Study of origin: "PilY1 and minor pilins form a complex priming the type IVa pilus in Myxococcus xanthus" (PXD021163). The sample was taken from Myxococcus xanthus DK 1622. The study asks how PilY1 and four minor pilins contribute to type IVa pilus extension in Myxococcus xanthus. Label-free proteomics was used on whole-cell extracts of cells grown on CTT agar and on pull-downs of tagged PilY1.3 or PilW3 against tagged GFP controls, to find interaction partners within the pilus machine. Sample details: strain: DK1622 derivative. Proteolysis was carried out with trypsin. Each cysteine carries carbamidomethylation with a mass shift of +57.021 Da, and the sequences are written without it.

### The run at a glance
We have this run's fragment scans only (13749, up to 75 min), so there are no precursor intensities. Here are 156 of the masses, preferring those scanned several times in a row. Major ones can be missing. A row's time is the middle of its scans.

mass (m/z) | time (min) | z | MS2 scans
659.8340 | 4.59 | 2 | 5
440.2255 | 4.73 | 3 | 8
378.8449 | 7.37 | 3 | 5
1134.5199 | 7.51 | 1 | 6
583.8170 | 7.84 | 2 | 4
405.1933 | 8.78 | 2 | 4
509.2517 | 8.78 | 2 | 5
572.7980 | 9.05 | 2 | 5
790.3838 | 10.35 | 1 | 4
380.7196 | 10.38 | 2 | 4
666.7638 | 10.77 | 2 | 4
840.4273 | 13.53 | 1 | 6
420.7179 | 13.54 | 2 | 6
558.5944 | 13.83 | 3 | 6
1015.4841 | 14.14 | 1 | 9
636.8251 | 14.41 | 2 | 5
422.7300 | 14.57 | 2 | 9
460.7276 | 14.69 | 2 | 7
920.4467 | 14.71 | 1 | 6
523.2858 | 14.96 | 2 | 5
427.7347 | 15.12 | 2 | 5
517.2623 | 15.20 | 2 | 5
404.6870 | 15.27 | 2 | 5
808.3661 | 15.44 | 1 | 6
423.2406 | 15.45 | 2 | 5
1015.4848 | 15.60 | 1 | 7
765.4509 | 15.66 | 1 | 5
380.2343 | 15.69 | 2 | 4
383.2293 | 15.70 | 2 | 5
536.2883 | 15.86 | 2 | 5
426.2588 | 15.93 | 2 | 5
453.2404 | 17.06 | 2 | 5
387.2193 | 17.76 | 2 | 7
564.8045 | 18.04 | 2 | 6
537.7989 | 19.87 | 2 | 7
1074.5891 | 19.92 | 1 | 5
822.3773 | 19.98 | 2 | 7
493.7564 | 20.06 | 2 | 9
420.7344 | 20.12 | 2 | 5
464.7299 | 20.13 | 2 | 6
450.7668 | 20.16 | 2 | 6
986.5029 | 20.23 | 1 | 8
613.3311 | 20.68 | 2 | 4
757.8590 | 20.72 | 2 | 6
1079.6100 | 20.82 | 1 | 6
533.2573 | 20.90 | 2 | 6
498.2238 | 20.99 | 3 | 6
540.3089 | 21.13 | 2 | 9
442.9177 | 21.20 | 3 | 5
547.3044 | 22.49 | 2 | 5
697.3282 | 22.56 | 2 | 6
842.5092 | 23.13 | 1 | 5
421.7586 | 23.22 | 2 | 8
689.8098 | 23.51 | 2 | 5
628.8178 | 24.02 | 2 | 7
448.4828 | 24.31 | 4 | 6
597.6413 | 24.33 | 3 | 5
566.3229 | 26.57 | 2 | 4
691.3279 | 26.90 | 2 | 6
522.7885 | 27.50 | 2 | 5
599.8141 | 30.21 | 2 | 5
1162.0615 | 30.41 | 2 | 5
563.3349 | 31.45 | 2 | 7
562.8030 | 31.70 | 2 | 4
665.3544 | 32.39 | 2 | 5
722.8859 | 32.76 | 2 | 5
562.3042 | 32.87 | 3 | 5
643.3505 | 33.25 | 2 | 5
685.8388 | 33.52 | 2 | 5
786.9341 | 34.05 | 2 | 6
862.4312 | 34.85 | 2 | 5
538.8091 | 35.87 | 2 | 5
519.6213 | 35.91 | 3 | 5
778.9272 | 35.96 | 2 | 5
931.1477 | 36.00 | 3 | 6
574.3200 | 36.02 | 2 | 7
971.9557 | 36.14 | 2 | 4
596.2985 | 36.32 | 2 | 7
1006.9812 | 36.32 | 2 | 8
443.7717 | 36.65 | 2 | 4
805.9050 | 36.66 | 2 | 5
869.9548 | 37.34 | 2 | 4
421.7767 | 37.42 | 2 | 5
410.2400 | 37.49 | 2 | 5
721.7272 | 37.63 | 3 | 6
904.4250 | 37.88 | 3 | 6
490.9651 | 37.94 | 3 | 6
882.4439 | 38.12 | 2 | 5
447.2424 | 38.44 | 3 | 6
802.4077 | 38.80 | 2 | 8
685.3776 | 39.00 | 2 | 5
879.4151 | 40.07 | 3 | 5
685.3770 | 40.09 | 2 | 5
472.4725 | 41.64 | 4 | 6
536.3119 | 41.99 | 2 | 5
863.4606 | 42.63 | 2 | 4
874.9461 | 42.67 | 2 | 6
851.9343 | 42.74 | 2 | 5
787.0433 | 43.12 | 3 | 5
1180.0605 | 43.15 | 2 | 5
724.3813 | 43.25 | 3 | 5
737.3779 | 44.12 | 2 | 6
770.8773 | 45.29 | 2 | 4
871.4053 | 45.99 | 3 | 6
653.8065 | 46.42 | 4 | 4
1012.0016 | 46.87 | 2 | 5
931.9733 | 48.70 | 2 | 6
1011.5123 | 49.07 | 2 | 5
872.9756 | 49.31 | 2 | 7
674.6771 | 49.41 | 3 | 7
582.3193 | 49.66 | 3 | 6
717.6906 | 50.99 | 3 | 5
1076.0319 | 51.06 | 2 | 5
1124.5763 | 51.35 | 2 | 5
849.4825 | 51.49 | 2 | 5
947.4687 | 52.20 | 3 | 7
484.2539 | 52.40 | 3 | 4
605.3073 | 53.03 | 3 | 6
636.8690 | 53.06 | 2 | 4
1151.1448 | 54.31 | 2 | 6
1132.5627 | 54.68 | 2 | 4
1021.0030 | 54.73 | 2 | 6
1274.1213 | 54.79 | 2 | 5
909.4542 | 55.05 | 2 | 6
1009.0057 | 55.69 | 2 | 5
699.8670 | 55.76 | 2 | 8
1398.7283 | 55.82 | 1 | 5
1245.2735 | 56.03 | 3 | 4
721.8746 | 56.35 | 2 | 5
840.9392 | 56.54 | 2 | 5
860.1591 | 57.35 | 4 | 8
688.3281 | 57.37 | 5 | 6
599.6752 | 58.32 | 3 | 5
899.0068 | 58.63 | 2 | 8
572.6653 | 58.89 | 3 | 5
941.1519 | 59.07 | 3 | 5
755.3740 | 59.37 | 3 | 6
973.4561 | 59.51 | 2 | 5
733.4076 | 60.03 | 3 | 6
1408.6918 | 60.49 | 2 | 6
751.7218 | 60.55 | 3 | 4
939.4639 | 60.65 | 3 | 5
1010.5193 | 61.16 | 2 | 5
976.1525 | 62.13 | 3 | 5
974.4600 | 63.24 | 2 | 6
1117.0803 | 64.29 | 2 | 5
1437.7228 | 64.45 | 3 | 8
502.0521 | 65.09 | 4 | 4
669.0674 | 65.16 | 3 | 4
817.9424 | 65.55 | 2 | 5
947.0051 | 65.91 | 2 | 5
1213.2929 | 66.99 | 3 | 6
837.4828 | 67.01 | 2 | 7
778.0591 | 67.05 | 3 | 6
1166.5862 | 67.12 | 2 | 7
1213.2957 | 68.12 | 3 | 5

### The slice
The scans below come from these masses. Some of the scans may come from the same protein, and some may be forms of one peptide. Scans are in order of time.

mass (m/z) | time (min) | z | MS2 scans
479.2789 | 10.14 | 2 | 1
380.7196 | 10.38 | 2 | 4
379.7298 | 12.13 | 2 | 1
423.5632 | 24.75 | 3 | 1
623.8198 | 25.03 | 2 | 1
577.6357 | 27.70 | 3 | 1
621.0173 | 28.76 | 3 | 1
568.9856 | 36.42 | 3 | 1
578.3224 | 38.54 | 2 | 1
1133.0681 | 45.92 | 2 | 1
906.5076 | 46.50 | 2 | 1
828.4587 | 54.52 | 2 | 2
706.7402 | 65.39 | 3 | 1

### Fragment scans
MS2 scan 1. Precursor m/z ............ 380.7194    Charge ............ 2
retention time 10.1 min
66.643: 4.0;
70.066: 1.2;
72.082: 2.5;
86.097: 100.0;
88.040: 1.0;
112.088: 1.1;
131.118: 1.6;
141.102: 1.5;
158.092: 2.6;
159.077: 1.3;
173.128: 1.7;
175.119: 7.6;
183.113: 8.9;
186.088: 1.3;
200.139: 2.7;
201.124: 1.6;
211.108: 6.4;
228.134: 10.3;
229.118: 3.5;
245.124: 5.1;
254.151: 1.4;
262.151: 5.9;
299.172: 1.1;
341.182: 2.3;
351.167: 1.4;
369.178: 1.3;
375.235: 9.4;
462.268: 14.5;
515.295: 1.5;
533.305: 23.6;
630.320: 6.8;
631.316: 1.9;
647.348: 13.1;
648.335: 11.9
Assignment: LNASISR (very high)
Peaks accounted for:
66.643: 4.0 [?];
70.066: 1.2 [?];
72.082: 2.5 [?];
86.097: 100.0 [imm. L/I];
88.040: 1.0 [?];
112.088: 1.1 [imm. R-NH3];
131.118: 1.6 [?];
141.102: 1.5 [?];
158.092: 2.6 [y1-NH3];
159.077: 1.3 [AS internal];
173.128: 1.7 [SI-CO internal];
175.119: 7.6 [y1];
183.113: 8.9 [SI-H2O internal];
186.088: 1.3 [NA internal];
200.139: 2.7 [a2];
201.124: 1.6 [SI internal];
211.108: 6.4 [b2-NH3];
228.134: 10.3 [b2];
229.118: 3.5 [?];
245.124: 5.1 [y2-NH3];
254.151: 1.4 [?];
262.151: 5.9 [y2];
299.172: 1.1 [b3];
341.182: 2.3 [?];
351.167: 1.4 [?];
369.178: 1.3 [b4-NH3];
375.235: 9.4 [y3];
462.268: 14.5 [y4];
515.295: 1.5 [y5-H2O];
533.305: 23.6 [y5];
630.320: 6.8 [y6-NH3];
631.316: 1.9 [?];
647.348: 13.1 [y6];
648.335: 11.9 [?]

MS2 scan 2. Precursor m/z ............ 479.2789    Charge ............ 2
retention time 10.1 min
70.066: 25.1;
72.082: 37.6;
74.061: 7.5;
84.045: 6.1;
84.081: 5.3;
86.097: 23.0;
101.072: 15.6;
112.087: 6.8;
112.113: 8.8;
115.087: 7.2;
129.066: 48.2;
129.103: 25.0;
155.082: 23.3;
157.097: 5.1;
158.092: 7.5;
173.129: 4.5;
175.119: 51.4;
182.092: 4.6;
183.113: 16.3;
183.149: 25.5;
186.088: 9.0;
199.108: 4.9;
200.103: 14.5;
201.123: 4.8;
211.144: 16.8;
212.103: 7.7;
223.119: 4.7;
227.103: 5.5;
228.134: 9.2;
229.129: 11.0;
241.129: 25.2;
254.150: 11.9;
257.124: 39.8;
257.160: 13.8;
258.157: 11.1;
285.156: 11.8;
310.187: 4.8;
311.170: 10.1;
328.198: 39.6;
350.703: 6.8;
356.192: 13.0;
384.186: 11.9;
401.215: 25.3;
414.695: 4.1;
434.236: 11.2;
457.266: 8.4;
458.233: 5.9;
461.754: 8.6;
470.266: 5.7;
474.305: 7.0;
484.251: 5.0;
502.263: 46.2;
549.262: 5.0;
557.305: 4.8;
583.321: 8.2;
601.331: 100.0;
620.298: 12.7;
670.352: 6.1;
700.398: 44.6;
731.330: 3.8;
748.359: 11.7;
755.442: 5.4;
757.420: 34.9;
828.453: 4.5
Assignment: TRPEVSIR (very high)
Peaks accounted for:
70.066: 25.1 [imm. P];
72.082: 37.6 [imm. V];
74.061: 7.5 [a1];
84.045: 6.1 [imm. E-H2O];
84.081: 5.3 [?];
86.097: 23.0 [imm. L/I];
101.072: 15.6 [?];
112.087: 6.8 [imm. R-NH3];
112.113: 8.8 [?];
115.087: 7.2 [?];
129.066: 48.2 [?];
129.103: 25.0 [?];
155.082: 23.3 [?];
157.097: 5.1 [?];
158.092: 7.5 [y1-NH3];
173.129: 4.5 [?];
175.119: 51.4 [y1];
182.092: 4.6 [?];
183.113: 16.3 [?];
183.149: 25.5 [?];
186.088: 9.0 [?];
199.108: 4.9 [?];
200.103: 14.5 [?];
201.123: 4.8 [?];
211.144: 16.8 [?];
212.103: 7.7 [?];
223.119: 4.7 [?];
227.103: 5.5 [?];
228.134: 9.2 [?];
229.129: 11.0 [?];
241.129: 25.2 [b2-NH3];
254.150: 11.9 [?];
257.124: 39.8 [?];
257.160: 13.8 [?];
258.157: 11.1 [b2];
285.156: 11.8 [?];
310.187: 4.8 [?];
311.170: 10.1 [?];
328.198: 39.6 [?];
350.703: 6.8 [y6 2+];
356.192: 13.0 [?];
384.186: 11.9 [?];
401.215: 25.3 [?];
414.695: 4.1 [?];
434.236: 11.2 [?];
457.266: 8.4 [?];
458.233: 5.9 [?];
461.754: 8.6 [?];
470.266: 5.7 [?];
474.305: 7.0 [y4];
484.251: 5.0 [b4];
502.263: 46.2 [?];
549.262: 5.0 [?];
557.305: 4.8 [?];
583.321: 8.2 [b5];
601.331: 100.0 [?];
620.298: 12.7 [?];
670.352: 6.1 [b6];
700.398: 44.6 [y6];
731.330: 3.8 [?];
748.359: 11.7 [?];
755.442: 5.4 [?];
757.420: 34.9 [?];
828.453: 4.5 [?]
Probable second peptide in the scan: AGAGVVTPER [z=2] - b2 129.066 | b3 200.103 | b4 257.124 | b5 356.192 | y3 401.215 | y4 502.263 | y5 601.331 | y7 757.420 | y8 828.453

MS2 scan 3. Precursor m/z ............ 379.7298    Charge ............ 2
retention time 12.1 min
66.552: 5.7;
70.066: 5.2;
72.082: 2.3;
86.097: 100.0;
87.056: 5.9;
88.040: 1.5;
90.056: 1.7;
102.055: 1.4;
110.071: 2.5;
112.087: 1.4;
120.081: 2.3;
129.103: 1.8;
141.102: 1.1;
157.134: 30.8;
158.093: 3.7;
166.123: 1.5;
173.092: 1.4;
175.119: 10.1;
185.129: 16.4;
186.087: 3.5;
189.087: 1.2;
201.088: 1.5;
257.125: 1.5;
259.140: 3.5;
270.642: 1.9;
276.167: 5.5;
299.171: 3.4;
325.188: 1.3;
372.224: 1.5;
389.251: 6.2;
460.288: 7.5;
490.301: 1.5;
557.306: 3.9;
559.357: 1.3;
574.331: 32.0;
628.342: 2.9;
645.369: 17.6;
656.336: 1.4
Assignment: LANALTR (very high)
Peaks accounted for:
66.552: 5.7 [?];
70.066: 5.2 [?];
72.082: 2.3 [?];
86.097: 100.0 [imm. L/I];
87.056: 5.9 [imm. N];
88.040: 1.5 [?];
90.056: 1.7 [?];
102.055: 1.4 [?];
110.071: 2.5 [?];
112.087: 1.4 [imm. R-NH3];
120.081: 2.3 [?];
129.103: 1.8 [?];
141.102: 1.1 [?];
157.134: 30.8 [a2];
158.093: 3.7 [y1-NH3];
166.123: 1.5 [?];
173.092: 1.4 [?];
175.119: 10.1 [y1];
185.129: 16.4 [b2];
186.087: 3.5 [AN internal];
189.087: 1.2 [?];
201.088: 1.5 [?];
257.125: 1.5 [ANA internal];
259.140: 3.5 [y2-NH3];
270.642: 1.9 [?];
276.167: 5.5 [y2];
299.171: 3.4 [b3];
325.188: 1.3 [?];
372.224: 1.5 [y3-NH3];
389.251: 6.2 [y3];
460.288: 7.5 [y4];
490.301: 1.5 [?];
557.306: 3.9 [y5-NH3];
559.357: 1.3 [?];
574.331: 32.0 [y5];
628.342: 2.9 [y6-NH3];
645.369: 17.6 [y6];
656.336: 1.4 [?]

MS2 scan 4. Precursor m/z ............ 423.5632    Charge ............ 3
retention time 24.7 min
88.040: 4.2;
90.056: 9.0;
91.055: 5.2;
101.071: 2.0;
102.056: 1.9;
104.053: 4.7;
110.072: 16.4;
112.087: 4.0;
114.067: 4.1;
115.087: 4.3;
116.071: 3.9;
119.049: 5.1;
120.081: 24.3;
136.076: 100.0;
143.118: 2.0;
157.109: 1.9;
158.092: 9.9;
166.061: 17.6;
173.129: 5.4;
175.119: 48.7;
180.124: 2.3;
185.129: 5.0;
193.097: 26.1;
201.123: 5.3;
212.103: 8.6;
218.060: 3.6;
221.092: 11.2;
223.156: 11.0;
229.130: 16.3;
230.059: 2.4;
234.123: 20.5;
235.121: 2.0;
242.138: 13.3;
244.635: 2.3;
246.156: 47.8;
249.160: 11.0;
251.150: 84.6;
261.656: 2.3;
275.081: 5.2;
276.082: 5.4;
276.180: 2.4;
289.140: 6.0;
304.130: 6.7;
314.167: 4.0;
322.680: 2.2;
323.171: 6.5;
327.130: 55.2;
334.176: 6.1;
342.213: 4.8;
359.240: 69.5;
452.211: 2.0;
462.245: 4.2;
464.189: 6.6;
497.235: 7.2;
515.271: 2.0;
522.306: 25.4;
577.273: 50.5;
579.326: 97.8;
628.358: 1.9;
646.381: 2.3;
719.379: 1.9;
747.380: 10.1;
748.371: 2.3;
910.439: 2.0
Assignment: LHPNDLGYIAR (very high)
Peaks accounted for:
88.040: 4.2 [imm. D];
90.056: 9.0 [?];
91.055: 5.2 [?];
101.071: 2.0 [?];
102.056: 1.9 [?];
104.053: 4.7 [?];
110.072: 16.4 [imm. H];
112.087: 4.0 [imm. R-NH3];
114.067: 4.1 [?];
115.087: 4.3 [?];
116.071: 3.9 [?];
119.049: 5.1 [?];
120.081: 24.3 [?];
136.076: 100.0 [imm. Y];
143.118: 2.0 [?];
157.109: 1.9 [y1-H2O];
158.092: 9.9 [y1-NH3];
166.061: 17.6 [?];
173.129: 5.4 [?];
175.119: 48.7 [y1];
180.124: 2.3 [y3 2+];
185.129: 5.0 [IA internal];
193.097: 26.1 [GY-CO internal];
201.123: 5.3 [?];
212.103: 8.6 [PN internal];
218.060: 3.6 [?];
221.092: 11.2 [GY internal];
223.156: 11.0 [a2];
229.130: 16.3 [y2-NH3];
230.059: 2.4 [?];
234.123: 20.5 [?];
235.121: 2.0 [HP internal];
242.138: 13.3 [?];
244.635: 2.3 [?];
246.156: 47.8 [y2];
249.160: 11.0 [?];
251.150: 84.6 [b2];
261.656: 2.3 [y4 2+];
275.081: 5.2 [?];
276.082: 5.4 [?];
276.180: 2.4 [?];
289.140: 6.0 [b5 2+];
304.130: 6.7 [?];
314.167: 4.0 [?];
322.680: 2.2 [?];
323.171: 6.5 [?];
327.130: 55.2 [PND internal];
334.176: 6.1 [LGY internal];
342.213: 4.8 [y3-NH3];
359.240: 69.5 [y3];
452.211: 2.0 [?];
462.245: 4.2 [b4];
464.189: 6.6 [HPND internal];
497.235: 7.2 [PNDLG internal];
515.271: 2.0 [?];
522.306: 25.4 [y4];
577.273: 50.5 [b5];
579.326: 97.8 [y5];
628.358: 1.9 [?];
646.381: 2.3 [?];
719.379: 1.9 [a7];
747.380: 10.1 [b7];
748.371: 2.3 [?];
910.439: 2.0 [b8]

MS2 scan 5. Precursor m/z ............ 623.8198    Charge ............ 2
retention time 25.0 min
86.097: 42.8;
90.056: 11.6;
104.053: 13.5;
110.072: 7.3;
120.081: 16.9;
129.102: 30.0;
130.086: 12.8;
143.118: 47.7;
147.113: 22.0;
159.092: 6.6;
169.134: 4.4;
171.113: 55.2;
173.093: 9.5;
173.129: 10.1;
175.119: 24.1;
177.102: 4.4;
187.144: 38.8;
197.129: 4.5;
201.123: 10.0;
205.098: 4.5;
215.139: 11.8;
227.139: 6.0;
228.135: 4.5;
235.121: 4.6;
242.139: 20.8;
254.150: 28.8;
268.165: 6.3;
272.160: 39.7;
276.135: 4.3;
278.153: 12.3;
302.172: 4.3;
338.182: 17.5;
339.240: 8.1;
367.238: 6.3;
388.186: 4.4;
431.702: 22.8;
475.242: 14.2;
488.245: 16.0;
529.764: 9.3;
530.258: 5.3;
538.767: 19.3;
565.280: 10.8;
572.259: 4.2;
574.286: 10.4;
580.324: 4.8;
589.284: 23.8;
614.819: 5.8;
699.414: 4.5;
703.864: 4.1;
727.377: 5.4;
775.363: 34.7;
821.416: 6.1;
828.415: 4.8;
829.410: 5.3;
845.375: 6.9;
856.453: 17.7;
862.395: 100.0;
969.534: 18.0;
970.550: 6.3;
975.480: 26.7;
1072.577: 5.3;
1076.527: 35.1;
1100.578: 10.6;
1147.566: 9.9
Assignment: VATLSWNHYR (very high)
Peaks accounted for:
86.097: 42.8 [imm. L/I];
90.056: 11.6 [?];
104.053: 13.5 [?];
110.072: 7.3 [imm. H];
120.081: 16.9 [?];
129.102: 30.0 [?];
130.086: 12.8 [?];
143.118: 47.7 [a2];
147.113: 22.0 [?];
159.092: 6.6 [imm. W];
169.134: 4.4 [?];
171.113: 55.2 [b2];
173.093: 9.5 [AT internal];
173.129: 10.1 [LS-CO internal];
175.119: 24.1 [y1];
177.102: 4.4 [?];
187.144: 38.8 [TL-CO internal];
197.129: 4.5 [TL-H2O internal];
201.123: 10.0 [LS internal];
205.098: 4.5 [?];
215.139: 11.8 [TL internal];
227.139: 6.0 [?];
228.135: 4.5 [?];
235.121: 4.6 [?];
242.139: 20.8 [?];
254.150: 28.8 [b3-H2O];
268.165: 6.3 [?];
272.160: 39.7 [b3];
276.135: 4.3 [?];
278.153: 12.3 [?];
302.172: 4.3 [TLS internal];
338.182: 17.5 [y2];
339.240: 8.1 [?];
367.238: 6.3 [b4-H2O];
388.186: 4.4 [y5 2+];
431.702: 22.8 [y6 2+];
475.242: 14.2 [y3];
488.245: 16.0 [y7 2+];
529.764: 9.3 [y8-H2O 2+];
530.258: 5.3 [y8-NH3 2+];
538.767: 19.3 [y8 2+];
565.280: 10.8 [y9-H2O 2+];
572.259: 4.2 [y4-NH3];
574.286: 10.4 [y9 2+];
580.324: 4.8 [?];
589.284: 23.8 [y4];
614.819: 5.8 [p-H2O 2+];
699.414: 4.5 [?];
703.864: 4.1 [?];
727.377: 5.4 [?];
775.363: 34.7 [y5];
821.416: 6.1 [?];
828.415: 4.8 [?];
829.410: 5.3 [?];
845.375: 6.9 [y6-NH3];
856.453: 17.7 [?];
862.395: 100.0 [y6];
969.534: 18.0 [?];
970.550: 6.3 [?];
975.480: 26.7 [y7];
1072.577: 5.3 [?];
1076.527: 35.1 [y8];
1100.578: 10.6 [?];
1147.566: 9.9 [y9]

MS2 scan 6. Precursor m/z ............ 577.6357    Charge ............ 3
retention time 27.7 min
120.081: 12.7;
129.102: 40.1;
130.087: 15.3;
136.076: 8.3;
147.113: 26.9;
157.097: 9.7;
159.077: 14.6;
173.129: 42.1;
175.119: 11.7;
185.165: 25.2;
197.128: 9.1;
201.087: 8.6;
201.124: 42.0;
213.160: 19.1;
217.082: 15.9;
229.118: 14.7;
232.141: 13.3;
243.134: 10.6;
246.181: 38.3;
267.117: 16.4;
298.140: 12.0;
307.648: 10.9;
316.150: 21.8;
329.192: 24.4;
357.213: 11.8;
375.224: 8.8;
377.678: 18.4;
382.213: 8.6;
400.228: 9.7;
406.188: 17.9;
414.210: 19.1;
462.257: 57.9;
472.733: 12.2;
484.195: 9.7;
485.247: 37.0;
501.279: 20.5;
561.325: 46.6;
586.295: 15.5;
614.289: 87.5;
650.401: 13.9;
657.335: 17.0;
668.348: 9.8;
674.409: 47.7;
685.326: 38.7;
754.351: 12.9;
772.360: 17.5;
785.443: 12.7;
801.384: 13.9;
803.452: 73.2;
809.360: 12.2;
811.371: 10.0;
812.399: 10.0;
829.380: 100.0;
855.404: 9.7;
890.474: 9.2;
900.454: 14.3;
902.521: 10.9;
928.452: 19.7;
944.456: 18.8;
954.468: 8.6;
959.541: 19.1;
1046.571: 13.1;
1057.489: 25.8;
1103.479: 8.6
Assignment: RAGEAEASGVELVSEVK (very high)
Peaks accounted for:
120.081: 12.7 [?];
129.102: 40.1 [y1-H2O];
130.087: 15.3 [y1-NH3];
136.076: 8.3 [?];
147.113: 26.9 [y1];
157.097: 9.7 [GV internal];
159.077: 14.6 [AS internal];
173.129: 42.1 [?];
175.119: 11.7 [?];
185.165: 25.2 [LV-CO internal];
197.128: 9.1 [?];
201.087: 8.6 [EA internal];
201.124: 42.0 [VE-CO internal];
213.160: 19.1 [LV internal];
217.082: 15.9 [SE internal];
229.118: 14.7 [VE internal];
232.141: 13.3 [?];
243.134: 10.6 [EL internal];
246.181: 38.3 [y2];
267.117: 16.4 [?];
298.140: 12.0 [VSE-H2O internal];
307.648: 10.9 [b6 2+];
316.150: 21.8 [VSE internal];
329.192: 24.4 [y6-NH3 2+];
357.213: 11.8 [y3-H2O];
375.224: 8.8 [y3];
377.678: 18.4 [b8-H2O 2+];
382.213: 8.6 [?];
400.228: 9.7 [?];
406.188: 17.9 [b9-H2O 2+];
414.210: 19.1 [b4];
462.257: 57.9 [y4];
472.733: 12.2 [?];
484.195: 9.7 [?];
485.247: 37.0 [b5];
501.279: 20.5 [?];
561.325: 46.6 [y5];
586.295: 15.5 [a6];
614.289: 87.5 [b6];
650.401: 13.9 [?];
657.335: 17.0 [a7];
668.348: 9.8 [?];
674.409: 47.7 [y6];
685.326: 38.7 [b7];
754.351: 12.9 [b8-H2O];
772.360: 17.5 [b8];
785.443: 12.7 [y7-H2O];
801.384: 13.9 [a9];
803.452: 73.2 [y7];
809.360: 12.2 [?];
811.371: 10.0 [b9-H2O];
812.399: 10.0 [?];
829.380: 100.0 [b9];
855.404: 9.7 [?];
890.474: 9.2 [?];
900.454: 14.3 [a10];
902.521: 10.9 [y8];
928.452: 19.7 [b10];
944.456: 18.8 [?];
954.468: 8.6 [?];
959.541: 19.1 [y9];
1046.571: 13.1 [y10];
1057.489: 25.8 [b11];
1103.479: 8.6 [?]

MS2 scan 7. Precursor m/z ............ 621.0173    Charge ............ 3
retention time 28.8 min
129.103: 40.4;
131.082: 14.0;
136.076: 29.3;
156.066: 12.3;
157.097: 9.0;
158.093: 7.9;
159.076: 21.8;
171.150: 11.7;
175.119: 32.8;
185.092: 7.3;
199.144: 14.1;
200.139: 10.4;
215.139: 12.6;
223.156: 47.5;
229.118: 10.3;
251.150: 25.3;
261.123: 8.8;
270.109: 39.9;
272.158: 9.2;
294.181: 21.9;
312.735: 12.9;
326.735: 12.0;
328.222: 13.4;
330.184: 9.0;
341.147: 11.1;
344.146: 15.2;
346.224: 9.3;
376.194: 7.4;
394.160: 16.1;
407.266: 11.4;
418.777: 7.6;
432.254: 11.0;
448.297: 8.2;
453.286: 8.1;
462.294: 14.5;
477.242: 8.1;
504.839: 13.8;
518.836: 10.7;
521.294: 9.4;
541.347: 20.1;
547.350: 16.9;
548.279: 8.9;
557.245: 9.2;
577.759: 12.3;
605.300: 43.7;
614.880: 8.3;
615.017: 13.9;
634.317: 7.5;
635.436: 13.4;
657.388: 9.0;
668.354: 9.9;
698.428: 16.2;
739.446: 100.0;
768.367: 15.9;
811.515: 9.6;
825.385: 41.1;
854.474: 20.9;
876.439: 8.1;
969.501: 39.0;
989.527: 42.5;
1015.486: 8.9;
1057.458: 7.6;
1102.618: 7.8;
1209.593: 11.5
Assignment: RRLIIPSSLGYGATGSGR (very high)
Peaks accounted for:
129.103: 40.4 [?];
131.082: 14.0 [?];
136.076: 29.3 [imm. Y];
156.066: 12.3 [?];
157.097: 9.0 [?];
158.093: 7.9 [y1-NH3];
159.076: 21.8 [?];
171.150: 11.7 [?];
175.119: 32.8 [y1];
185.092: 7.3 [?];
199.144: 14.1 [?];
200.139: 10.4 [?];
215.139: 12.6 [?];
223.156: 47.5 [?];
229.118: 10.3 [?];
251.150: 25.3 [?];
261.123: 8.8 [?];
270.109: 39.9 [?];
272.158: 9.2 [?];
294.181: 21.9 [?];
312.735: 12.9 [?];
326.735: 12.0 [b5 2+];
328.222: 13.4 [?];
330.184: 9.0 [?];
341.147: 11.1 [?];
344.146: 15.2 [?];
346.224: 9.3 [?];
376.194: 7.4 [y4];
394.160: 16.1 [?];
407.266: 11.4 [?];
418.777: 7.6 [b7 2+];
432.254: 11.0 [?];
448.297: 8.2 [?];
453.286: 8.1 [b8-H2O 2+];
462.294: 14.5 [b8 2+];
477.242: 8.1 [y5];
504.839: 13.8 [?];
518.836: 10.7 [b9 2+];
521.294: 9.4 [?];
541.347: 20.1 [?];
547.350: 16.9 [b10 2+];
548.279: 8.9 [y6];
557.245: 9.2 [?];
577.759: 12.3 [?];
605.300: 43.7 [y7];
614.880: 8.3 [?];
615.017: 13.9 [p-H2O 3+];
634.317: 7.5 [?];
635.436: 13.4 [b5-NH3];
657.388: 9.0 [b12 2+];
668.354: 9.9 [?];
698.428: 16.2 [?];
739.446: 100.0 [?];
768.367: 15.9 [y8];
811.515: 9.6 [?];
825.385: 41.1 [y9];
854.474: 20.9 [?];
876.439: 8.1 [?];
969.501: 39.0 [?];
989.527: 42.5 [?];
1015.486: 8.9 [?];
1057.458: 7.6 [?];
1102.618: 7.8 [?];
1209.593: 11.5 [y13]

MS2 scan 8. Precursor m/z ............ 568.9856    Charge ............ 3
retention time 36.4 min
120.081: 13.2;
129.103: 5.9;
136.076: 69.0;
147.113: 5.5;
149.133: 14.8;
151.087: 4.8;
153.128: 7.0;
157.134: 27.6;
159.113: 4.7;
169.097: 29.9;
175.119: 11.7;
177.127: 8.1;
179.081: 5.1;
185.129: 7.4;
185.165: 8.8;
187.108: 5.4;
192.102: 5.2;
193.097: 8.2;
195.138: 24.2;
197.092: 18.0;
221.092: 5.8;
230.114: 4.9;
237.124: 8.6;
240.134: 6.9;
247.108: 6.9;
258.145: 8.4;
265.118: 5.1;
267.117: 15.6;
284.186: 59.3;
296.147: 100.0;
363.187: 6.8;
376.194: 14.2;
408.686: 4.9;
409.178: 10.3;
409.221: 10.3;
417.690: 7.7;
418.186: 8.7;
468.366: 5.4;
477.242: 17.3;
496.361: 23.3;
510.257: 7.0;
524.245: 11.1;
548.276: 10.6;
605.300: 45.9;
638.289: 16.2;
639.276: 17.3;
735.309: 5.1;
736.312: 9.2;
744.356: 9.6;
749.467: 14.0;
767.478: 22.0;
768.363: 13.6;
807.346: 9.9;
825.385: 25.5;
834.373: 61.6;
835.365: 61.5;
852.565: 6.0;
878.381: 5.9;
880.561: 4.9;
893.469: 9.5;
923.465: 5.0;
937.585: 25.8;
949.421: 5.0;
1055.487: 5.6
Compared with scan 7, the neutral mass is about 156.10 Da lighter. Shared peaks include that scan's y1, y4, y5, y6, y7, y8 and y9.
Assignment: RLIIPSSLGYGATGSGR (very high)
Peaks accounted for:
120.081: 13.2 [?];
129.103: 5.9 [?];
136.076: 69.0 [imm. Y];
147.113: 5.5 [?];
149.133: 14.8 [?];
151.087: 4.8 [y3-H2O 2+];
153.128: 7.0 [?];
157.134: 27.6 [?];
159.113: 4.7 [?];
169.097: 29.9 [?];
175.119: 11.7 [y1];
177.127: 8.1 [?];
179.081: 5.1 [?];
185.129: 7.4 [?];
185.165: 8.8 [?];
187.108: 5.4 [?];
192.102: 5.2 [?];
193.097: 8.2 [?];
195.138: 24.2 [?];
197.092: 18.0 [?];
221.092: 5.8 [?];
230.114: 4.9 [GAT internal];
237.124: 8.6 [?];
240.134: 6.9 [SLG-H2O internal];
247.108: 6.9 [?];
258.145: 8.4 [SLG internal];
265.118: 5.1 [?];
267.117: 15.6 [?];
284.186: 59.3 [?];
296.147: 100.0 [?];
363.187: 6.8 [?];
376.194: 14.2 [y4];
408.686: 4.9 [?];
409.178: 10.3 [?];
409.221: 10.3 [?];
417.690: 7.7 [?];
418.186: 8.7 [?];
468.366: 5.4 [a4];
477.242: 17.3 [y5];
496.361: 23.3 [b4];
510.257: 7.0 [?];
524.245: 11.1 [?];
548.276: 10.6 [y6];
605.300: 45.9 [y7];
638.289: 16.2 [?];
639.276: 17.3 [?];
735.309: 5.1 [?];
736.312: 9.2 [?];
744.356: 9.6 [?];
749.467: 14.0 [b7-H2O];
767.478: 22.0 [b7];
768.363: 13.6 [y8];
807.346: 9.9 [?];
825.385: 25.5 [y9];
834.373: 61.6 [?];
835.365: 61.5 [?];
852.565: 6.0 [a8];
878.381: 5.9 [?];
880.561: 4.9 [b8];
893.469: 9.5 [?];
923.465: 5.0 [?];
937.585: 25.8 [b9];
949.421: 5.0 [?];
1055.487: 5.6 [?]

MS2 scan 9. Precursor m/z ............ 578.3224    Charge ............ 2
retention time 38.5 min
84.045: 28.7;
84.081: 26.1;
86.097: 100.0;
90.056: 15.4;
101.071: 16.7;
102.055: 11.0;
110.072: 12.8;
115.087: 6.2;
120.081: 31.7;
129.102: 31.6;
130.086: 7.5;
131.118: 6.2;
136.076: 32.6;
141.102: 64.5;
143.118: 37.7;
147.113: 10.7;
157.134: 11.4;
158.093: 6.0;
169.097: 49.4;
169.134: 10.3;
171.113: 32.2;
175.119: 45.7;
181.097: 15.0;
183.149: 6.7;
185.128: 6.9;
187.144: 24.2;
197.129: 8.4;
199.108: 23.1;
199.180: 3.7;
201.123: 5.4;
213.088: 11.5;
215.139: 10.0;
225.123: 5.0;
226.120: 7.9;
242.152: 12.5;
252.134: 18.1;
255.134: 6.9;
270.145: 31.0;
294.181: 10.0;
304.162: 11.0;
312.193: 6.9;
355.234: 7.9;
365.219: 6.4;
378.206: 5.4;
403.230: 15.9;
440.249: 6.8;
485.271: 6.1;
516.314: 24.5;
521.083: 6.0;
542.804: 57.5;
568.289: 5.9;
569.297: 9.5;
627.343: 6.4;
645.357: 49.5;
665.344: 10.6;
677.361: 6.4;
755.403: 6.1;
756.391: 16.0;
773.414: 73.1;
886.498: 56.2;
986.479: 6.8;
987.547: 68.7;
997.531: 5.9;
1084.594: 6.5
Assignment: APTLQELVER (very high)
Peaks accounted for:
84.045: 28.7 [imm. E-H2O];
84.081: 26.1 [?];
86.097: 100.0 [imm. L/I];
90.056: 15.4 [?];
101.071: 16.7 [imm. Q];
102.055: 11.0 [imm. E];
110.072: 12.8 [?];
115.087: 6.2 [?];
120.081: 31.7 [?];
129.102: 31.6 [?];
130.086: 7.5 [?];
131.118: 6.2 [?];
136.076: 32.6 [?];
141.102: 64.5 [a2];
143.118: 37.7 [?];
147.113: 10.7 [?];
157.134: 11.4 [?];
158.093: 6.0 [y1-NH3];
169.097: 49.4 [b2];
169.134: 10.3 [?];
171.113: 32.2 [PT-CO internal];
175.119: 45.7 [y1];
181.097: 15.0 [PT-H2O internal];
183.149: 6.7 [?];
185.128: 6.9 [?];
187.144: 24.2 [TL-CO internal];
197.129: 8.4 [TL-H2O internal];
199.108: 23.1 [PT internal];
199.180: 3.7 [?];
201.123: 5.4 [?];
213.088: 11.5 [?];
215.139: 10.0 [TL internal];
225.123: 5.0 [?];
226.120: 7.9 [?];
242.152: 12.5 [a3];
252.134: 18.1 [b3-H2O];
255.134: 6.9 [?];
270.145: 31.0 [b3];
294.181: 10.0 [PTL-H2O internal];
304.162: 11.0 [y2];
312.193: 6.9 [PTL internal];
355.234: 7.9 [?];
365.219: 6.4 [b4-H2O];
378.206: 5.4 [y6-H2O 2+];
403.230: 15.9 [y3];
440.249: 6.8 [PTLQ internal];
485.271: 6.1 [y8-H2O 2+];
516.314: 24.5 [y4];
521.083: 6.0 [?];
542.804: 57.5 [y9 2+];
568.289: 5.9 [?];
569.297: 9.5 [PTLQE internal];
627.343: 6.4 [y5-H2O];
645.357: 49.5 [y5];
665.344: 10.6 [?];
677.361: 6.4 [?];
755.403: 6.1 [y6-H2O];
756.391: 16.0 [y6-NH3];
773.414: 73.1 [y6];
886.498: 56.2 [y7];
986.479: 6.8 [?];
987.547: 68.7 [y8];
997.531: 5.9 [?];
1084.594: 6.5 [y9]

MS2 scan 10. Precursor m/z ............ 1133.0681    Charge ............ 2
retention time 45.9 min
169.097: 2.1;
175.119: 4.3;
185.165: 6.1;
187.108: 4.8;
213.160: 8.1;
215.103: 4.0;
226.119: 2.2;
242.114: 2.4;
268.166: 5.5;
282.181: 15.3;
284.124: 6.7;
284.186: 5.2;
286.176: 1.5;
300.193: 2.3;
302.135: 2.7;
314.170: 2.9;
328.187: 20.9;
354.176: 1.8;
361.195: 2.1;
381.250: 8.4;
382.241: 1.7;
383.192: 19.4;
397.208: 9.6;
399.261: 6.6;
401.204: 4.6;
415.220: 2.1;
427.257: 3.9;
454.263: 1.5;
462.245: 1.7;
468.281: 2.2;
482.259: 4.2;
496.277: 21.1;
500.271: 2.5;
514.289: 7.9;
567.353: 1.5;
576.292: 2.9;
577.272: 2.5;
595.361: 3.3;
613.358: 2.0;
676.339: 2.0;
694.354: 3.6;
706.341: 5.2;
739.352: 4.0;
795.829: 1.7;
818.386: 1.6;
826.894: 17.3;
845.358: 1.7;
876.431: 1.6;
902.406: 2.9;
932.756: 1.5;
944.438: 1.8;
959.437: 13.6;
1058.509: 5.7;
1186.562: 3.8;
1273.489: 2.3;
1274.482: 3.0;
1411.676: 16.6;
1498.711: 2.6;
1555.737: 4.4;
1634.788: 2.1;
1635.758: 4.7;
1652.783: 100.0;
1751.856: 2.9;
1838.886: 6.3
Assignment: IVDVSVPGSPQQVGYYNTWR (very high)
Peaks accounted for:
169.097: 2.1 [VS-H2O internal];
175.119: 4.3 [y1];
185.165: 6.1 [a2];
187.108: 4.8 [VS internal];
213.160: 8.1 [b2];
215.103: 4.0 [VD internal];
226.119: 2.2 [PQ internal];
242.114: 2.4 [PGS internal];
268.166: 5.5 [VSV-H2O internal];
282.181: 15.3 [?];
284.124: 6.7 [DVS-H2O internal];
284.186: 5.2 [?];
286.176: 1.5 [VSV internal];
300.193: 2.3 [a3];
302.135: 2.7 [DVS internal];
314.170: 2.9 [VDV internal];
328.187: 20.9 [b3];
354.176: 1.8 [PQQ internal];
361.195: 2.1 [y2];
381.250: 8.4 [?];
382.241: 1.7 [?];
383.192: 19.4 [?];
397.208: 9.6 [?];
399.261: 6.6 [a4];
401.204: 4.6 [VDVS internal];
415.220: 2.1 [?];
427.257: 3.9 [b4];
454.263: 1.5 [?];
462.245: 1.7 [y3];
468.281: 2.2 [?];
482.259: 4.2 [?];
496.277: 21.1 [b5-H2O];
500.271: 2.5 [?];
514.289: 7.9 [b5];
567.353: 1.5 [?];
576.292: 2.9 [y4];
577.272: 2.5 [?];
595.361: 3.3 [?];
613.358: 2.0 [b6];
676.339: 2.0 [?];
694.354: 3.6 [?];
706.341: 5.2 [y11 2+];
739.352: 4.0 [y5];
795.829: 1.7 [?];
818.386: 1.6 [y14-NH3 2+];
826.894: 17.3 [y14 2+];
845.358: 1.7 [?];
876.431: 1.6 [y15 2+];
902.406: 2.9 [y6];
932.756: 1.5 [?];
944.438: 1.8 [?];
959.437: 13.6 [y7];
1058.509: 5.7 [y8];
1186.562: 3.8 [y9];
1273.489: 2.3 [?];
1274.482: 3.0 [?];
1411.676: 16.6 [y11];
1498.711: 2.6 [y12];
1555.737: 4.4 [y13];
1634.788: 2.1 [y14-H2O];
1635.758: 4.7 [y14-NH3];
1652.783: 100.0 [y14];
1751.856: 2.9 [y15];
1838.886: 6.3 [y16]

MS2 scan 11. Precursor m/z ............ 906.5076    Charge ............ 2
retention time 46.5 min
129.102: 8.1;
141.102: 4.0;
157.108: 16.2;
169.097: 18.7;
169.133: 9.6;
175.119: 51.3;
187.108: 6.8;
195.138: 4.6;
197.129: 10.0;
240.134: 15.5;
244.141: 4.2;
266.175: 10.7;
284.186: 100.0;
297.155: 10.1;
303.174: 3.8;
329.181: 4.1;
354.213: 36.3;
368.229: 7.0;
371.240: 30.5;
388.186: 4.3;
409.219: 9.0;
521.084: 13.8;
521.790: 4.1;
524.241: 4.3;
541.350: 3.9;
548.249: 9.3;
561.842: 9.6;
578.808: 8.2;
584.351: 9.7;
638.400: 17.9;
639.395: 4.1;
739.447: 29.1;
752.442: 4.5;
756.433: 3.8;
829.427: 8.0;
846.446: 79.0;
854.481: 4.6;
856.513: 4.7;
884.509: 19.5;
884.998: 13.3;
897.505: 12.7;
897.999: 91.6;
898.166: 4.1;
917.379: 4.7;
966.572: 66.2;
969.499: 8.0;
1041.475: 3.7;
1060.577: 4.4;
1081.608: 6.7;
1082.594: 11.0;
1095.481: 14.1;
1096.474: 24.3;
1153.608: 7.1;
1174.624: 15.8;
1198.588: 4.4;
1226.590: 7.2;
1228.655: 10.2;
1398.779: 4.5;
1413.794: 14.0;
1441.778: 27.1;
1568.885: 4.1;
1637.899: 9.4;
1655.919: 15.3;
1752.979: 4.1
Assignment: RSGIAVFDITNPAVPVR (very high)
Peaks accounted for:
129.102: 8.1 [?];
141.102: 4.0 [PA-CO internal];
157.108: 16.2 [y1-H2O];
169.097: 18.7 [PA internal];
169.133: 9.6 [VP-CO internal];
175.119: 51.3 [y1];
187.108: 6.8 [?];
195.138: 4.6 [?];
197.129: 10.0 [VP internal];
240.134: 15.5 [?];
244.141: 4.2 [b2];
266.175: 10.7 [?];
284.186: 100.0 [?];
297.155: 10.1 [?];
303.174: 3.8 [?];
329.181: 4.1 [ITN internal];
354.213: 36.3 [y3-NH3];
368.229: 7.0 [?];
371.240: 30.5 [y3];
388.186: 4.3 [?];
409.219: 9.0 [?];
521.084: 13.8 [?];
521.790: 4.1 [b10-H2O 2+];
524.241: 4.3 [?];
541.350: 3.9 [y5];
548.249: 9.3 [?];
561.842: 9.6 [?];
578.808: 8.2 [b11-H2O 2+];
584.351: 9.7 [b6];
638.400: 17.9 [y6];
639.395: 4.1 [?];
739.447: 29.1 [?];
752.442: 4.5 [y7];
756.433: 3.8 [y14 2+];
829.427: 8.0 [b8-NH3];
846.446: 79.0 [b8];
854.481: 4.6 [?];
856.513: 4.7 [?];
884.509: 19.5 [?];
884.998: 13.3 [?];
897.505: 12.7 [p-H2O 2+];
897.999: 91.6 [p-NH3 2+];
898.166: 4.1 [?];
917.379: 4.7 [?];
966.572: 66.2 [y9];
969.499: 8.0 [?];
1041.475: 3.7 [?];
1060.577: 4.4 [b10];
1081.608: 6.7 [y10];
1082.594: 11.0 [?];
1095.481: 14.1 [?];
1096.474: 24.3 [?];
1153.608: 7.1 [?];
1174.624: 15.8 [b11];
1198.588: 4.4 [?];
1226.590: 7.2 [?];
1228.655: 10.2 [y11];
1398.779: 4.5 [y13];
1413.794: 14.0 [a14];
1441.778: 27.1 [b14];
1568.885: 4.1 [y15];
1637.899: 9.4 [b16];
1655.919: 15.3 [y16];
1752.979: 4.1 [?]

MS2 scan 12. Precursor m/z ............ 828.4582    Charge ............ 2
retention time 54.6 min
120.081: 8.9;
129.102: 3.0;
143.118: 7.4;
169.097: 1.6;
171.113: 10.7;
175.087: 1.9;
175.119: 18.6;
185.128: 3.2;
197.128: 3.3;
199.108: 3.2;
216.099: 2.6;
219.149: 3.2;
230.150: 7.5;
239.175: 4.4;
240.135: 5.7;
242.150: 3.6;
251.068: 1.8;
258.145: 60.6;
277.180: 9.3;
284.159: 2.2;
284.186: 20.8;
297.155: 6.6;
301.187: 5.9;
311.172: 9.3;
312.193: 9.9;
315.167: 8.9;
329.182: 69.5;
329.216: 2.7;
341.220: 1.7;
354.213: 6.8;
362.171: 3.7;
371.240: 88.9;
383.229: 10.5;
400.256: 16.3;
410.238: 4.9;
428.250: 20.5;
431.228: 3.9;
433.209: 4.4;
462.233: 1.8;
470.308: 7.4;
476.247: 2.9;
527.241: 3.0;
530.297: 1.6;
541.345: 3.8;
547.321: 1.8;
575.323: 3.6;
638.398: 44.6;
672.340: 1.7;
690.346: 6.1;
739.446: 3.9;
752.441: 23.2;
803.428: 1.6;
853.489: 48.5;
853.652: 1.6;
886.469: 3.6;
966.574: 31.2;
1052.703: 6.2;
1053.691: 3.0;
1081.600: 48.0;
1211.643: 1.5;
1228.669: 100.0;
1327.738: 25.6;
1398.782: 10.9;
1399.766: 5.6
Against scan 11, the neutral mass is about 156.10 Da lighter. The peaks in common include that scan's y3, y5, y6, y7, y9, y10, y11 and y13. Moved by the same mass: that scan's b6 to 428.250 (b5 here), b8 to 690.346 (b7 here).
Assignment: SGIAVFDITNPAVPVR (very high)
Peaks accounted for:
120.081: 8.9 [imm. F];
129.102: 3.0 [?];
143.118: 7.4 [GI-CO internal];
169.097: 1.6 [PA internal];
171.113: 10.7 [GI internal];
175.087: 1.9 [?];
175.119: 18.6 [y1];
185.128: 3.2 [IA internal];
197.128: 3.3 [VP internal];
199.108: 3.2 [?];
216.099: 2.6 [TN internal];
219.149: 3.2 [?];
230.150: 7.5 [a3];
239.175: 4.4 [?];
240.135: 5.7 [b3-H2O];
242.150: 3.6 [GIA internal];
251.068: 1.8 [?];
258.145: 60.6 [b3];
277.180: 9.3 [?];
284.159: 2.2 [?];
284.186: 20.8 [?];
297.155: 6.6 [?];
301.187: 5.9 [a4];
311.172: 9.3 [b4-H2O];
312.193: 9.9 [?];
315.167: 8.9 [?];
329.182: 69.5 [b4];
329.216: 2.7 [?];
341.220: 1.7 [GIAV internal];
354.213: 6.8 [y3-NH3];
362.171: 3.7 [VFD internal];
371.240: 88.9 [y3];
383.229: 10.5 [?];
400.256: 16.3 [a5];
410.238: 4.9 [b5-H2O];
428.250: 20.5 [b5];
431.228: 3.9 [?];
433.209: 4.4 [AVFD internal];
462.233: 1.8 [?];
470.308: 7.4 [y4];
476.247: 2.9 [?];
527.241: 3.0 [?];
530.297: 1.6 [?];
541.345: 3.8 [y5];
547.321: 1.8 [a6];
575.323: 3.6 [b6];
638.398: 44.6 [y6];
672.340: 1.7 [b7-H2O];
690.346: 6.1 [b7];
739.446: 3.9 [?];
752.441: 23.2 [y7];
803.428: 1.6 [b8];
853.489: 48.5 [y8];
853.652: 1.6 [?];
886.469: 3.6 [b9-H2O];
966.574: 31.2 [y9];
1052.703: 6.2 [?];
1053.691: 3.0 [?];
1081.600: 48.0 [y10];
1211.643: 1.5 [y11-NH3];
1228.669: 100.0 [y11];
1327.738: 25.6 [y12];
1398.782: 10.9 [y13];
1399.766: 5.6 [?]

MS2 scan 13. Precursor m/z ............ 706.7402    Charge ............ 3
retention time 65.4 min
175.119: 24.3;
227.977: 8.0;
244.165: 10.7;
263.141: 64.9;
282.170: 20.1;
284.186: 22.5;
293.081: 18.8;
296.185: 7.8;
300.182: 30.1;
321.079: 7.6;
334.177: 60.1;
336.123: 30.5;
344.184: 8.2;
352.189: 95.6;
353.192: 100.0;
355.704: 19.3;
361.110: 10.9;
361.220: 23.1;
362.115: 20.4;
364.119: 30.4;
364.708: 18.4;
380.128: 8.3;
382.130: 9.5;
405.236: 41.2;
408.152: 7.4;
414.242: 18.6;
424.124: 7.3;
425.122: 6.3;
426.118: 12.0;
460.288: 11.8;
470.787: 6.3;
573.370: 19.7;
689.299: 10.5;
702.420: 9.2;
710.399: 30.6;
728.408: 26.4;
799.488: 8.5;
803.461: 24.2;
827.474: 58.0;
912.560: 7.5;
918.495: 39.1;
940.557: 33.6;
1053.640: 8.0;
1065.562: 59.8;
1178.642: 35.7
Assignment: RIPPYTVLIFDTELVSVR (very high)
Peaks accounted for:
175.119: 24.3 [y1];
227.977: 8.0 [?];
244.165: 10.7 [?];
263.141: 64.9 [?];
282.170: 20.1 [?];
284.186: 22.5 [?];
293.081: 18.8 [?];
296.185: 7.8 [?];
300.182: 30.1 [?];
321.079: 7.6 [?];
334.177: 60.1 [?];
336.123: 30.5 [?];
344.184: 8.2 [TEL internal];
352.189: 95.6 [?];
353.192: 100.0 [?];
355.704: 19.3 [b6-H2O 2+];
361.110: 10.9 [?];
361.220: 23.1 [y3];
362.115: 20.4 [?];
364.119: 30.4 [?];
364.708: 18.4 [b6 2+];
380.128: 8.3 [?];
382.130: 9.5 [?];
405.236: 41.2 [b7-H2O 2+];
408.152: 7.4 [?];
414.242: 18.6 [b7 2+];
424.124: 7.3 [?];
425.122: 6.3 [?];
426.118: 12.0 [?];
460.288: 11.8 [y4];
470.787: 6.3 [b8 2+];
573.370: 19.7 [y5];
689.299: 10.5 [?];
702.420: 9.2 [y6];
710.399: 30.6 [b6-H2O];
728.408: 26.4 [b6];
799.488: 8.5 [a7];
803.461: 24.2 [y7];
827.474: 58.0 [b7];
912.560: 7.5 [?];
918.495: 39.1 [y8];
940.557: 33.6 [b8];
1053.640: 8.0 [b9];
1065.562: 59.8 [y9];
1178.642: 35.7 [y10]

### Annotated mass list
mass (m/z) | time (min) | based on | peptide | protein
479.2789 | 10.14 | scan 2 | TRPEVSIR | Lipoprotein (Q1D9N0)
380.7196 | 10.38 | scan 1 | LNASISR | Transporter, outer membrane receptor (OMR) family (Q1D485)
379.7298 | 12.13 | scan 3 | LANALTR | alkK
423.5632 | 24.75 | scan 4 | LHPNDLGYIAR | alkK
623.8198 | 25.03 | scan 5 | VATLSWNHYR | alkK
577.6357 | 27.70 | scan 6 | RAGEAEASGVELVSEVK | Lipoprotein (Q1D9N0)
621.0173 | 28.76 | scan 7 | RRLIIPSSLGYGATGSGR | Peptidyl-prolyl cis-trans isomerase (Q1D510)
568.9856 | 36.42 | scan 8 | RLIIPSSLGYGATGSGR | Peptidyl-prolyl cis-trans isomerase (Q1D510)
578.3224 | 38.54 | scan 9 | APTLQELVER | Transporter, outer membrane receptor (OMR) family (Q1D485)
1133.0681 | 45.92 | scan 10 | IVDVSVPGSPQQVGYYNTWR | Lipoprotein (Q1D9N0)
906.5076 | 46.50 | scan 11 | RSGIAVFDITNPAVPVR | Lipoprotein (Q1D9N0)
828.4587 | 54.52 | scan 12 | SGIAVFDITNPAVPVR | Lipoprotein (Q1D9N0)
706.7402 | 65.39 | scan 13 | RIPPYTVLIFDTELVSVR | Peptidyl-prolyl cis-trans isomerase (Q1D510)

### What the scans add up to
- Scans 1 and 9: 2 peptides of Transporter, outer membrane receptor (OMR) family (MXAN_4365, Q1D485). These scans cover residues 705-714 and 809-815 of its 938 residues.
- Scans 2, 6, 10, 11 and 12: 5 peptides of Lipoprotein (MXAN_2423, Q1D9N0). These scans cover residues 155-171, 236-252, 399-406 and 426-445 of its 487 residues.
- Scans 3, 4 and 5: 3 peptides of Medium-chain fatty acid--CoA ligase (alkK, Q1CYM5). These scans cover residues 53-59, 68-77 and 99-109 of its 547 residues.
- Scans 7, 8 and 13: 3 peptides of Peptidyl-prolyl cis-trans isomerase (MXAN_4085, Q1D510). These scans cover residues 182-217 of its 217 residues.